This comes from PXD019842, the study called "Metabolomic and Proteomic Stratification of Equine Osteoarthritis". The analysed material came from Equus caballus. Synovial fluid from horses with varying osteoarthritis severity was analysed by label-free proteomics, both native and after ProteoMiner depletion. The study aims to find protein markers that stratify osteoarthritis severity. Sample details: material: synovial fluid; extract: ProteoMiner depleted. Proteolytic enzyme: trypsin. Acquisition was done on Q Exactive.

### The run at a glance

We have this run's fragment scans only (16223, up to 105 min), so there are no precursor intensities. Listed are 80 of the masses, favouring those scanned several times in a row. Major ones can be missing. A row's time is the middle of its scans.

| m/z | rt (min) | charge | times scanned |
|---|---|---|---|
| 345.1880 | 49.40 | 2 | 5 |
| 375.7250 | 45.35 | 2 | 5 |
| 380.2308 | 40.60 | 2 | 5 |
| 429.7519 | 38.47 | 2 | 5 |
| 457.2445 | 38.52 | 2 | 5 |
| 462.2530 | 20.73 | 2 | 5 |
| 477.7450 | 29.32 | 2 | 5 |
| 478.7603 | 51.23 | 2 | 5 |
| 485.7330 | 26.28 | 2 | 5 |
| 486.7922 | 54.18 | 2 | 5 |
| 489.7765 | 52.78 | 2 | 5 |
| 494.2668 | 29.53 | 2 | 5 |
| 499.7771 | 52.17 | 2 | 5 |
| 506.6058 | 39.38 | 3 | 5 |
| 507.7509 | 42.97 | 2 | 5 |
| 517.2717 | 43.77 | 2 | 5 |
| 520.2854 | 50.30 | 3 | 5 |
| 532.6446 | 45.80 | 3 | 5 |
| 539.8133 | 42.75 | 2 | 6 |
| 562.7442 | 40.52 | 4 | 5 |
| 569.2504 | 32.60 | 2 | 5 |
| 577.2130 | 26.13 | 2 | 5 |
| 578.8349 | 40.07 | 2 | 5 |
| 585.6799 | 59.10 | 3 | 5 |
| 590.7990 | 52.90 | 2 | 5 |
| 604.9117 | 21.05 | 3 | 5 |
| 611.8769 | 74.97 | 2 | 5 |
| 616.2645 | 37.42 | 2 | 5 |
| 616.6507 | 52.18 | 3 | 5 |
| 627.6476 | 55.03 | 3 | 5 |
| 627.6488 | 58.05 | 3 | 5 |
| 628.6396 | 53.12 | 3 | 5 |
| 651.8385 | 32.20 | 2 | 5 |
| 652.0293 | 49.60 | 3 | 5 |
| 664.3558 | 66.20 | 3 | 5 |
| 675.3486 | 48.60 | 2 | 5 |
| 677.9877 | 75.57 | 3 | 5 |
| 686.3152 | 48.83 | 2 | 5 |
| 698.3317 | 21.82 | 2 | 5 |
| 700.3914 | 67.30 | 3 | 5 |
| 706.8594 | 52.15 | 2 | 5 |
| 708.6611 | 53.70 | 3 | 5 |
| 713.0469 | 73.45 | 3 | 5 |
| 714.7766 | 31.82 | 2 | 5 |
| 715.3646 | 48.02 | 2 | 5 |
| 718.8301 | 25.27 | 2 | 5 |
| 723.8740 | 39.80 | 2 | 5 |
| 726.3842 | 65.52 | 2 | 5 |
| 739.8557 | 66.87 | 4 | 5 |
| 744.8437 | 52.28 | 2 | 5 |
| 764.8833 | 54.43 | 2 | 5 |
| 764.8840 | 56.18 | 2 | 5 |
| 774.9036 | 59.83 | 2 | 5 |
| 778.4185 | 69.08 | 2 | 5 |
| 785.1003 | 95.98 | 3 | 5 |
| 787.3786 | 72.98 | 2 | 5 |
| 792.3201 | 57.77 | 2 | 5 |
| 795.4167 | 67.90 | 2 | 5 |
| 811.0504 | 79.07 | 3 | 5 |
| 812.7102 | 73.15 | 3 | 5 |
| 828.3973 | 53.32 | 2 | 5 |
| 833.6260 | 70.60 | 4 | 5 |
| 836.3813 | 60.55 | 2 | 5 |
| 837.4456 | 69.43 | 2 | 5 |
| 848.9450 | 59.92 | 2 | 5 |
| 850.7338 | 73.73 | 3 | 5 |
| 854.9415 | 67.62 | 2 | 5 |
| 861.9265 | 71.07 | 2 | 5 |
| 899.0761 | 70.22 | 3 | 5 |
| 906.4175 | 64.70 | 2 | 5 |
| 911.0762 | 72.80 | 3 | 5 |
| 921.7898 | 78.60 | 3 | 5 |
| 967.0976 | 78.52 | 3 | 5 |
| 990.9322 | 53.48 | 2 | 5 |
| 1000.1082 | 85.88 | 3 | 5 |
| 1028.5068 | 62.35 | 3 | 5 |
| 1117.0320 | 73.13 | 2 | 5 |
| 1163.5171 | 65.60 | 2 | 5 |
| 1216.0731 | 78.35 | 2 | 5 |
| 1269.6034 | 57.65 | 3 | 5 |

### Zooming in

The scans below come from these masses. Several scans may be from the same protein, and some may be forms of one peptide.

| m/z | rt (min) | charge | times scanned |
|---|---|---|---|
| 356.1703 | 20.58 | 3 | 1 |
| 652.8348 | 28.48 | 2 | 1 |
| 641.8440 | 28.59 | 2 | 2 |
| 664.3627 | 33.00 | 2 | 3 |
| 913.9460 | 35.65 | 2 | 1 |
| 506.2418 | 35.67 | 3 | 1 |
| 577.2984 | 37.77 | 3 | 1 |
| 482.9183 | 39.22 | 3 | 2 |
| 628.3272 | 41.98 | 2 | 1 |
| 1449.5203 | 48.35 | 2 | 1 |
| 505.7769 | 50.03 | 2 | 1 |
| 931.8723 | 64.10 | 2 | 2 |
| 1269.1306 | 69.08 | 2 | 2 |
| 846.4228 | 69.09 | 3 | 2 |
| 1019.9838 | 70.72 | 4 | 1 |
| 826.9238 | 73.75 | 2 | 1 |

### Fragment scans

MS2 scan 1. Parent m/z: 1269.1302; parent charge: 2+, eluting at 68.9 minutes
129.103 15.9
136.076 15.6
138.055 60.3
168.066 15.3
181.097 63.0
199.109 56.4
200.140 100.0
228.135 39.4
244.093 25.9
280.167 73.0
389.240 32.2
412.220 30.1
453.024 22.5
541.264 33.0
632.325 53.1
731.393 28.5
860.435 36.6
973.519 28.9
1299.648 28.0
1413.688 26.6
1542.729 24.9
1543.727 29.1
Peaks accounted for:
389.240  y3 +LEK
632.325  y5 +NE
731.393  y6 +V
860.435  y7 +E
973.519  y8 +L
1299.648  y10 +YY
1413.688  y11 +N
1542.729  y12 +E
228.135  b2 +NI
129.103  y1-H2O
200.140  a2
181.097  int. PT-H2O
199.109  int. PT
244.093  int. NE
412.220  int. PTVN
541.264  int. PTVNE
136.076  immonium Y
1543.727  y12 iso1
Likeliest peptide: NIPTVNENLENYYLEVNELEK
Conf.: probable, 90%
Source protein: Lumican (LUM, A0A9L0T021)

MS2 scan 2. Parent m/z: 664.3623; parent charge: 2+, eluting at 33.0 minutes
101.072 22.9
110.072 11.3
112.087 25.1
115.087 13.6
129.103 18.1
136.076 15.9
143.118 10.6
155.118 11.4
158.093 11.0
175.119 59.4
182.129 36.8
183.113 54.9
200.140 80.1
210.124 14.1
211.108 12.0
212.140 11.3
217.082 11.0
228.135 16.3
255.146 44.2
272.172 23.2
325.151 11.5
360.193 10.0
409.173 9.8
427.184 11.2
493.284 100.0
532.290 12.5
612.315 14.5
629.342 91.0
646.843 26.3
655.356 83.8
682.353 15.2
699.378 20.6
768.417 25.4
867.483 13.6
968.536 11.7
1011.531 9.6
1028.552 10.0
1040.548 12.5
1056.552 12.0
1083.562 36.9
Peaks accounted for:
175.119  y1 +R
272.172  y2 +P
532.290  y4 +PY
629.342  y5 +P
493.284  y8^2 +TVR
228.135  b2 +QV
699.378  b6
1056.552  b9 +PPY
158.093  y1-NH3
255.146  y2-NH3
612.315  y5-NH3
768.417  y6-NH3
867.483  y7-NH3
968.536  y8-NH3
1083.562  y9-NH3
210.124  b2-H2O
211.108  b2-NH3
325.151  b3-H2O
427.184  b4-NH3
682.353  b6-NH3
101.072  a1
200.140  a2
1028.552  a9
655.356  precursor-H2O^2
217.082  int. DT
112.087  immonium R-NH3
136.076  immonium Y
Likeliest peptide: QVDTVRPPYPR
Conf.: secure, 99%
Source protein: Vitronectin (VTN, F6V881)

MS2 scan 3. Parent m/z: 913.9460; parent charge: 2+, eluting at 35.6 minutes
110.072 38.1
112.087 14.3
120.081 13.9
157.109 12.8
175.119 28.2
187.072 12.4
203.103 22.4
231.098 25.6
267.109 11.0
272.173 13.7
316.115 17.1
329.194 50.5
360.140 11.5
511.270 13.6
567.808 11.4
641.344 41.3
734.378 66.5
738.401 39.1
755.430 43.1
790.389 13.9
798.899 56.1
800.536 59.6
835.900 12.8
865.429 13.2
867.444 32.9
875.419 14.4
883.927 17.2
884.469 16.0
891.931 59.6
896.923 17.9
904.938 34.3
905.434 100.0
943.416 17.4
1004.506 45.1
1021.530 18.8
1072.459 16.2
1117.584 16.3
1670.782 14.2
Peaks accounted for:
175.119  y1 +R
272.173  y2 +P
329.194  y3 +G
755.430  y8
884.469  y9 +E
1021.530  y10 +H
511.270  y10^2
567.808  y11^2 +L
641.344  y12^2 +F
734.378  y14^2 +GE
798.899  y15^2 +E
231.098  b2 +TE
360.140  b3 +E
943.416  b8
1072.459  b9 +E
157.109  y1-H2O
738.401  y8-NH3
867.444  y9-NH3
1004.506  y10-NH3
1117.584  y11-NH3
790.389  y15-NH3^2
203.103  a2
904.938  precursor-H2O^2
905.434  precursor-NH3^2
187.072  int. EG
267.109  int. HE
316.115  int. EEG
110.072  immonium H
112.087  immonium R-NH3
120.081  immonium F
Likeliest peptide: TEEGEFLHEGGGVRGPR
Conf.: secure, 99%
Source protein: Fibrinogen alpha chain (FGA, A0A3Q2HTG2)

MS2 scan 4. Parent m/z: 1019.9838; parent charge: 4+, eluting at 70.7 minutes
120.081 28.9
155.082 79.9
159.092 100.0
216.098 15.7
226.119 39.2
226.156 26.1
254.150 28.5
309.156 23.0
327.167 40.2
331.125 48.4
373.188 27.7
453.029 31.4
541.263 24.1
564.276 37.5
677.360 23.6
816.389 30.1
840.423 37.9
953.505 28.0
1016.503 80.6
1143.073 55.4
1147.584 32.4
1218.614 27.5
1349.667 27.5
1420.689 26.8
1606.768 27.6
Peaks accounted for:
564.276  y6
677.360  y7 +I
840.423  y8 +Y
953.505  y9 +I
1147.584  y11 +GH
1349.667  y13 +MA
1606.768  y16 +DAA
1016.503  y20^2
1143.073  y23^2 +PGV
155.082  int. PG
216.098  int. SQ
226.119  int. QP
254.150  int. PGV
309.156  int. PTQ-H2O
327.167  int. PTQ
331.125  int. SQD
373.188  int. PQF
541.263  int. PTQVD
120.081  immonium F
159.092  immonium W
Likeliest peptide: DTSSGGTGQPQFISQDWPGVPTQVDAAMAGHIYISGSASR
Conf.: probable, 90%
Source protein: Vitronectin (VTN, F6V881)

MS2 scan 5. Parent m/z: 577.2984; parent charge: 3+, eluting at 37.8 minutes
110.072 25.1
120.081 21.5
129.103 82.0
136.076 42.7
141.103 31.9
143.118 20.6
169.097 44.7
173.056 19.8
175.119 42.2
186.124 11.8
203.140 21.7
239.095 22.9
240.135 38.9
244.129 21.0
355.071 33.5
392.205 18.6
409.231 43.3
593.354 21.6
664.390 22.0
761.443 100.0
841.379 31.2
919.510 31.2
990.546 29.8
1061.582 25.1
Peaks accounted for:
175.119  y1 +R
409.231  y3 +PH
593.354  y5 +AL
664.390  y6 +A
761.443  y7 +P
919.510  y9 +GT
990.546  y10 +A
1061.582  y11 +A
173.056  b2 +DG
392.205  y3-NH3
244.129  a3
141.103  int. PA-CO
169.097  int. PA
240.135  int. PAA
110.072  immonium H
Likeliest peptide: DGVGGDPAAAGTPAALPHR
Conf.: probable, 90%
Source protein: Lectin, mannose binding 1 (LMAN1, F6WCE5)

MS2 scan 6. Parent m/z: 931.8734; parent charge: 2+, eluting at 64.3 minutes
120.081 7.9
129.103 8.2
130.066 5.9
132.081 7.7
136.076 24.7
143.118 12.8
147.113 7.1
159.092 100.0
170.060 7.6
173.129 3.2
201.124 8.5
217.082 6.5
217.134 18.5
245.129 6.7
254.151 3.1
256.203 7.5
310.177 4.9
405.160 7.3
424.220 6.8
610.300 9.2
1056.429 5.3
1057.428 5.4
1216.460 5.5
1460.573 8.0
Peaks accounted for:
147.113  y1 +K
310.177  y2 +Y
424.220  y3 +N
610.300  y4 +W
1056.429  y8
1216.460  y9 +C[Carbamidomethyl]
1460.573  y11 +PF
217.082  b2 +TD
129.103  y1-H2O
217.134  int. PF-CO
245.129  int. PF
405.160  int. PFC[Carbamidomethyl]
120.081  immonium F
136.076  immonium Y
159.092  immonium W
1057.428  y8 iso1
Likeliest peptide: TDWPFC[Carbamidomethyl]SDEDWNYK
Conf.: secure, 99%
Source protein: Fibrinogen alpha chain (FGA, A0A3Q2HTG2)

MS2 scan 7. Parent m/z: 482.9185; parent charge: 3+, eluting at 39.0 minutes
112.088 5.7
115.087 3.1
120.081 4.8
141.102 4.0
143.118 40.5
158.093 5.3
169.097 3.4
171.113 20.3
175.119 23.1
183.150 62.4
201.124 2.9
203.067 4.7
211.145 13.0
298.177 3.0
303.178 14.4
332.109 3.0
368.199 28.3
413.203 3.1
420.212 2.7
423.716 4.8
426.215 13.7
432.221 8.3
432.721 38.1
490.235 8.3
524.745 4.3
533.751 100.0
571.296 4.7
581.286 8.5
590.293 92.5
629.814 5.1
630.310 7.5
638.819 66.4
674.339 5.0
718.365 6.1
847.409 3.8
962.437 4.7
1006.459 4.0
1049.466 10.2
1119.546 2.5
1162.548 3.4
Peaks accounted for:
175.119  y1 +R
303.178  y3 +GA
432.221  y4 +E
368.199  y6^2 +FR
432.721  y7^2 +E
490.235  y8^2 +D
533.751  y9^2 +S
590.293  y10^2 +L
638.819  y11^2 +P
426.215  y11^3
674.339  y12^2 +A
171.113  b2 +VA
158.093  y1-NH3
571.296  y5-NH3
718.365  y6-NH3
847.409  y7-NH3
423.716  y7-H2O^2
962.437  y8-NH3
1049.466  y9-NH3
524.745  y9-H2O^2
1162.548  y10-NH3
581.286  y10-H2O^2
629.814  y11-H2O^2
630.310  y11-NH3^2
143.118  a2
141.102  int. AP-CO
169.097  int. AP
183.150  int. PL-CO
201.124  int. LS
203.067  int. SD
211.145  int. PL
298.177  int. PLS
332.109  int. SDE
413.203  int. PLSD
112.088  immonium R-NH3
120.081  immonium F
Likeliest peptide: VAPLSDEFREGAR
Conf.: secure, 99%
Source protein: Apolipoprotein A-I (APOA1, A0A3Q2KK07)

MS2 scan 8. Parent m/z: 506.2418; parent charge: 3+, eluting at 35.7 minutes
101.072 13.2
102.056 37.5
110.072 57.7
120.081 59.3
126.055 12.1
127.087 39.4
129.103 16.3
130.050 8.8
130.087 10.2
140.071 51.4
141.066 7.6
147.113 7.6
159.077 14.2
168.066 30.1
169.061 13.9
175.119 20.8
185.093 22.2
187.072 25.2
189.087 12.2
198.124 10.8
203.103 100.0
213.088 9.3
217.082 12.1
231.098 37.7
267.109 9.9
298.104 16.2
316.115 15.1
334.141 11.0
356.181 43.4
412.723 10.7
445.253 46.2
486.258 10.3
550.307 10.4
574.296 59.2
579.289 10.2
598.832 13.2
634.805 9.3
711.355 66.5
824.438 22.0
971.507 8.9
Relative to scan 3, the neutral mass is about 310.17 Da lighter. Recurring here: that scan's b2 and y1. Moved by the same mass, divided by the ion's charge: that scan's y8 to 445.253 (y5 here), y9 to 574.296 (y6 here), y10 to 711.355 (y7 here), y10^2 to 356.181 (y7^2 here), y11^2 to 412.723 (y8^2 here).
Peaks accounted for:
175.119  y1 +R
445.253  y5
574.296  y6 +E
711.355  y7 +H
356.181  y7^2
824.438  y8 +L
412.723  y8^2
971.507  y9 +F
486.258  y9^2
579.289  y11^2 +GE
231.098  b2 +TE
634.805  y12-H2O^2
213.088  b2-H2O
203.103  a2
159.077  int. EG-CO
169.061  int. EG-H2O
187.072  int. EG
267.109  int. HE
298.104  int. EEG-H2O
316.115  int. EEG
334.141  int. GEF
102.056  immonium E
110.072  immonium H
120.081  immonium F
Likeliest peptide: TEEGEFLHEGGGVR
Conf.: secure, 99%
Source protein: Fibrinogen alpha chain (FGA, A0A3Q2HTG2)

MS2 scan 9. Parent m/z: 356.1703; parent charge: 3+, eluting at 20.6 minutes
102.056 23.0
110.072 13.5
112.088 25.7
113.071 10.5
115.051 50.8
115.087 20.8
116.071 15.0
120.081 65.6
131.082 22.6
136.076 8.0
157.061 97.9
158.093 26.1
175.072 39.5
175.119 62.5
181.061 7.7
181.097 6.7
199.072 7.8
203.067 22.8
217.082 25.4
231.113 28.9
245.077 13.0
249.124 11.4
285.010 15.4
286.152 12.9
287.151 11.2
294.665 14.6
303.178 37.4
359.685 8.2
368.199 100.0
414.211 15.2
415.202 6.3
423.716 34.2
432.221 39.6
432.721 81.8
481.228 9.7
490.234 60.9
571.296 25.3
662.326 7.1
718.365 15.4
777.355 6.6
Against scan 7, this peptide measures about 380.24 Da lighter. The peaks in common include scan 7's y1, y3, y4, y6^2, y7^2 and y8^2.
Peaks accounted for:
175.119  y1 +R
303.178  y3 +GA
432.221  y4 +E
294.665  y5^2 +R
368.199  y6^2 +F
432.721  y7^2 +E
490.234  y8^2 +D
203.067  b2 +SD
158.093  y1-NH3
286.152  y3-NH3
414.211  y4-H2O
571.296  y5-NH3
718.365  y6-NH3
359.685  y6-NH3^2
423.716  y7-H2O^2
481.228  y8-H2O^2
175.072  a2
217.082  int. DE-CO
245.077  int. DE
102.056  immonium E
112.088  immonium R-NH3
120.081  immonium F
Likeliest peptide: SDEFREGAR
Conf.: secure, 99%
Source protein: Apolipoprotein A-I (APOA1, A0A3Q2KK07)

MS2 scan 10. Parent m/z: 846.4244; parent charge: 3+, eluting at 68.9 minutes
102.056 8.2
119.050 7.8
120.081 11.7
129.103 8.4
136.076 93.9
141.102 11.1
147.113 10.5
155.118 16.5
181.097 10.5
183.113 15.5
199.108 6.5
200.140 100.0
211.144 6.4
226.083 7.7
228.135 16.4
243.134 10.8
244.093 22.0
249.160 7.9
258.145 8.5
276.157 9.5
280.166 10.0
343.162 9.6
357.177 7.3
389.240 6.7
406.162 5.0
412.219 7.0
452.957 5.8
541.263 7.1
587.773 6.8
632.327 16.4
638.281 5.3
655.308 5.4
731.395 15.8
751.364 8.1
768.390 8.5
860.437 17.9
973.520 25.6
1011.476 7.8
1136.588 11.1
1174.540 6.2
Same neutral mass as scan 1, at another charge and at about the same time. Shared peaks include that scan's b2, y3, y5, y6, y7 and y8.
Peaks accounted for:
147.113  y1 +K
276.157  y2 +E
389.240  y3 +L
632.327  y5 +NE
731.395  y6 +V
860.437  y7 +E
973.520  y8 +L
1136.588  y9 +Y
228.135  b2 +NI
768.390  b7
129.103  y1-H2O
258.145  y2-H2O
751.364  b7-NH3
200.140  a2
181.097  int. PT-H2O
199.108  int. PT
211.144  int. IP
226.083  int. NE-H2O
243.134  int. LE
244.093  int. NE
343.162  int. VNE
357.177  int. ENL
412.219  int. PTVN
541.263  int. PTVNE
655.308  int. PTVNEN
102.056  immonium E
136.076  immonium Y
Likeliest peptide: NIPTVNENLENYYLEVNELEK
Conf.: secure, 99%
Source protein: Lumican (LUM, A0A9L0T021)

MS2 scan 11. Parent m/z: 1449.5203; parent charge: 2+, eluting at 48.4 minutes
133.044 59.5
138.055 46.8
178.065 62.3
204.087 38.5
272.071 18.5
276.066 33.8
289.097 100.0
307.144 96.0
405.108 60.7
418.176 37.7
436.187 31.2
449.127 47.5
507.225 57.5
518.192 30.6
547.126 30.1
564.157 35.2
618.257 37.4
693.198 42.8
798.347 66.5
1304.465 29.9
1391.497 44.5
Peaks accounted for:
307.144  y2 +C[Carbamidomethyl]K
436.187  y3 +E
507.225  y4 +A
798.347  y6 +YQ
1304.465  y10
1391.497  y11 +S
289.097  b2 +C[Carbamidomethyl]Q
449.127  b3 +C[Carbamidomethyl]
564.157  b4 +D
693.198  b5 +E
418.176  y3-H2O
618.257  y5-NH3
272.071  b2-NH3
547.126  b4-NH3
133.044  a1
276.066  int. C[Carbamidomethyl]D
405.108  int. C[Carbamidomethyl]DE
518.192  int. C[Carbamidomethyl]DEL
Likeliest peptide: C[Carbamidomethyl]QC[Carbamidomethyl]DELC[Carbamidomethyl]SYYQSC[Carbamidomethyl]C[Carbamidomethyl]ADYQAEC[Carbamidomethyl]K
Conf.: probable, 90%
Source protein: Vitronectin (VTN, F6V881)

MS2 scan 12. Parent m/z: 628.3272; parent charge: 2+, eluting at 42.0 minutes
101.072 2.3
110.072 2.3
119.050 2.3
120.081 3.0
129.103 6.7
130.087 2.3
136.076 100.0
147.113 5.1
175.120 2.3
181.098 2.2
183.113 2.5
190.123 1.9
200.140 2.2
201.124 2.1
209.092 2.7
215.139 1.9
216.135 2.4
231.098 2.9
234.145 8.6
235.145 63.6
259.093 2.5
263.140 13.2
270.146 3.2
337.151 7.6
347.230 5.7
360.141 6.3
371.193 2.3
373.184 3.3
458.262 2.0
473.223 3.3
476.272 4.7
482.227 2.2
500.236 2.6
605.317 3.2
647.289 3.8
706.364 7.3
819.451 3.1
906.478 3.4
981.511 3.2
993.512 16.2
Peaks accounted for:
147.113  y1 +K
234.145  y2 +S
347.230  y3 +I
476.272  y4 +E
605.317  y5 +E
706.364  y6 +T
819.451  y7 +L
906.478  y8 +S
993.512  y9 +S
263.140  b2 +YV
129.103  y1-H2O
130.087  y1-NH3
216.135  y2-H2O
458.262  y4-H2O
235.145  a2
183.113  int. SL-H2O
201.124  int. SL
215.139  int. LT
231.098  int. TE
259.093  int. EE
360.141  int. TEE
473.223  int. LTEE
136.076  immonium Y
Likeliest peptide: YVSSLTEEISK
Conf.: secure, 99%
Source protein: Lectin, mannose binding 1 (LMAN1, F6WCE5)

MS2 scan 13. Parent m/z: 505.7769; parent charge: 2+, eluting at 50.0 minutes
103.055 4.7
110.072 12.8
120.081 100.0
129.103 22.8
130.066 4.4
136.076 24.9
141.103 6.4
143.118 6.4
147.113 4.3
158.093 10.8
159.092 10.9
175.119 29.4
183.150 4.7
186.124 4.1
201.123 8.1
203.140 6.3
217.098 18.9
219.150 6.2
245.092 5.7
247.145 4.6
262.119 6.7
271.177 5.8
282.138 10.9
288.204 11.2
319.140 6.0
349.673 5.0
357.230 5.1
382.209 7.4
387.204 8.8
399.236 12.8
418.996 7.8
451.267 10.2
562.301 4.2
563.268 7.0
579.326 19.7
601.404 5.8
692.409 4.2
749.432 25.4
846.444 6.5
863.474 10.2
Peaks accounted for:
175.119  y1 +R
288.204  y2 +L
451.267  y3 +Y
579.326  y4 +Q
692.409  y5 +L
749.432  y6 +G
863.474  y7 +N
262.119  b2 +FN
319.140  b3 +G
158.093  y1-NH3
271.177  y2-NH3
562.301  y4-NH3
846.444  y7-NH3
245.092  b2-NH3
120.081  immonium F
136.076  immonium Y
Likeliest peptide: FNGLQYLR
Conf.: secure, 99%
Source protein: Lumican (LUM, A0A9L0T021)

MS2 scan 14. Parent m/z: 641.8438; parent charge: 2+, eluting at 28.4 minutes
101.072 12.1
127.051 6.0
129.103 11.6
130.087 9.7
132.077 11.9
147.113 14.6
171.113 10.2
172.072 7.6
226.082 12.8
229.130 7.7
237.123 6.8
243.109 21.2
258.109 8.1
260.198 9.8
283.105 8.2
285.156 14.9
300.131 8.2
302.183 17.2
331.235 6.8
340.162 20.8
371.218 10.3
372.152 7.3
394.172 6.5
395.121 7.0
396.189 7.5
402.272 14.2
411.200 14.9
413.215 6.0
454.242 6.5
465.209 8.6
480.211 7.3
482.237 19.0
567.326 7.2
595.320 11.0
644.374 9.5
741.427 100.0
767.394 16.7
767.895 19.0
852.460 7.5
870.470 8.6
Peaks accounted for:
147.113  y1 +K
260.198  y2 +L
331.235  y3 +A
402.272  y4 +A
644.374  y7 +GGQ
741.427  y8 +P
371.218  y8^2
870.470  y9 +E
171.113  b2 +LG
285.156  b3 +N
413.215  b4 +Q
129.103  y1-H2O
130.087  y1-NH3
852.460  y9-H2O
396.189  b4-NH3
172.072  int. GN
243.109  int. NQ
258.109  int. QE
300.131  int. GNQ
340.162  int. PGGQ
372.152  int. NQE
411.200  int. PGGQA
482.237  int. PGGQAA
101.072  immonium Q
Likeliest peptide: LGNQEPGGQAALK
Conf.: secure, 99%
Source protein: Serpin family F member 2 (SERPINF2, A0A9L0TER8)

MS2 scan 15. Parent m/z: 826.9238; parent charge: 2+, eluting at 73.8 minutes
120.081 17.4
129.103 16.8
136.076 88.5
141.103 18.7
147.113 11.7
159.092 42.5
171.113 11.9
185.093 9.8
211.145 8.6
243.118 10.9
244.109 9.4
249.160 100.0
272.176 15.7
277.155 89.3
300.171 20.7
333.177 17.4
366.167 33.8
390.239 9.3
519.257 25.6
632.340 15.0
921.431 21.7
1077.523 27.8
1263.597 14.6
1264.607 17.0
Peaks accounted for:
147.113  y1 +K
333.177  y3 +GE
519.257  y4 +W
632.340  y5 +L
921.431  y8 +SSD
1077.523  y10 +GV
1263.597  y11 +W
277.155  b2 +YL
390.239  b3 +I
129.103  y1-H2O
249.160  a2
244.109  int. WG
272.176  int. IW-CO
300.171  int. IW
136.076  immonium Y
159.092  immonium W
1264.607  y11 iso1
Likeliest peptide: YLIWGVSSDLWGEK
Conf.: secure, 99%
Source protein: Complement C3 (C3, A0A9L0RG95)

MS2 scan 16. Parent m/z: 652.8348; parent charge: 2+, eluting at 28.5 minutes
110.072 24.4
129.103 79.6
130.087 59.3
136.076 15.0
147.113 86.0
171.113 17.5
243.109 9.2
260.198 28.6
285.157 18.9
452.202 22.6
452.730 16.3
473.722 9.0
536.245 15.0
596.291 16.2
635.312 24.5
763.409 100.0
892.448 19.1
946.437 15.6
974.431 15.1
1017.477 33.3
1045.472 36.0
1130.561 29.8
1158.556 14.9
Compared with scan 14, this peptide measures about 21.98 Da heavier. The peaks in common include that scan's b2, b3, y1 and y2. Moved by the same mass: that scan's y9 to 892.448.
Peaks accounted for:
147.113  y1 +K
260.198  y2 +L
892.448  y9
596.291  y12^2 +GNQ
171.113  b2 +LG
285.157  b3 +N
974.431  b10
1045.472  b11 +A
1158.556  b12 +L
129.103  y1-H2O
130.087  y1-NH3
946.437  a10
1017.477  a11
1130.561  a12
243.109  int. NQ
Likeliest peptide: LGNQEPGGQAALK + a sodium ion in place of a proton (+21.982 Da) (site open)
Conf.: probable, 90%
Source protein: Serpin family F member 2 (SERPINF2, A0A9L0TER8)

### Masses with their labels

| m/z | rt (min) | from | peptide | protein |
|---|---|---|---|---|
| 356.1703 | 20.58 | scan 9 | SDEFREGAR | APOA1 |
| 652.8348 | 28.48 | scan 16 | LGNQEPGGQAALK + a sodium ion in place of a proton (+21.982 Da) (site open) | SERPINF2 |
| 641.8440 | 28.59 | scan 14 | LGNQEPGGQAALK | SERPINF2 |
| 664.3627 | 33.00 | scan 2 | QVDTVRPPYPR | VTN |
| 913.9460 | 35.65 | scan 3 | TEEGEFLHEGGGVRGPR | FGA |
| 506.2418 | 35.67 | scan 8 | TEEGEFLHEGGGVR | FGA |
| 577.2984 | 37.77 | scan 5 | DGVGGDPAAAGTPAALPHR | LMAN1 |
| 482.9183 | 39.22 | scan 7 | VAPLSDEFREGAR | APOA1 |
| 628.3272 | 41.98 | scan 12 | YVSSLTEEISK | LMAN1 |
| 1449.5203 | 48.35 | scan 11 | C[Carbamidomethyl]QC[Carbamidomethyl]DELC[Carbamidomethyl]SYYQSC[Carbamidomethyl]C[Carbamidomethyl]ADYQAEC[Carbamidomethyl]K | VTN |
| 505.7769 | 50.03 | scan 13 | FNGLQYLR | LUM |
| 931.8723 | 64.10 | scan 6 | TDWPFC[Carbamidomethyl]SDEDWNYK | FGA |
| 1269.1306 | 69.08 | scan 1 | NIPTVNENLENYYLEVNELEK | LUM |
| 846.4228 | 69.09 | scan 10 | NIPTVNENLENYYLEVNELEK | LUM |
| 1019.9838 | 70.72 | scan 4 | DTSSGGTGQPQFISQDWPGVPTQVDAAMAGHIYISGSASR | VTN |
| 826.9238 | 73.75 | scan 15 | YLIWGVSSDLWGEK | Complement C3 (A0A9L0RG95) |

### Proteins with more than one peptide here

- Scans 1, 10 and 13: 2 peptides of Lumican (LUM, A0A9L0T021). These scans cover residues 244-251 and 284-304 of its 354 residues.
- Scans 2, 4 and 11: 3 peptides of Vitronectin (VTN, F6V881). These scans cover residues 38-59, 327-366 and 460-470 of its 485 residues.
- Scans 3, 6 and 8: 3 peptides of Fibrinogen alpha chain (FGA, A0A3Q2HTG2). These scans cover residues 19-35 and 47-60 of its 733 residues.
- Scans 5 and 12: 2 peptides of Lectin, mannose binding 1 (LMAN1, F6WCE5). These scans cover residues 31-49 and 367-377 of its 579 residues.
- Scans 7 and 9: 2 peptides of Apolipoprotein A-I (APOA1, A0A3Q2KK07). These scans cover residues 120-132 of its 244 residues.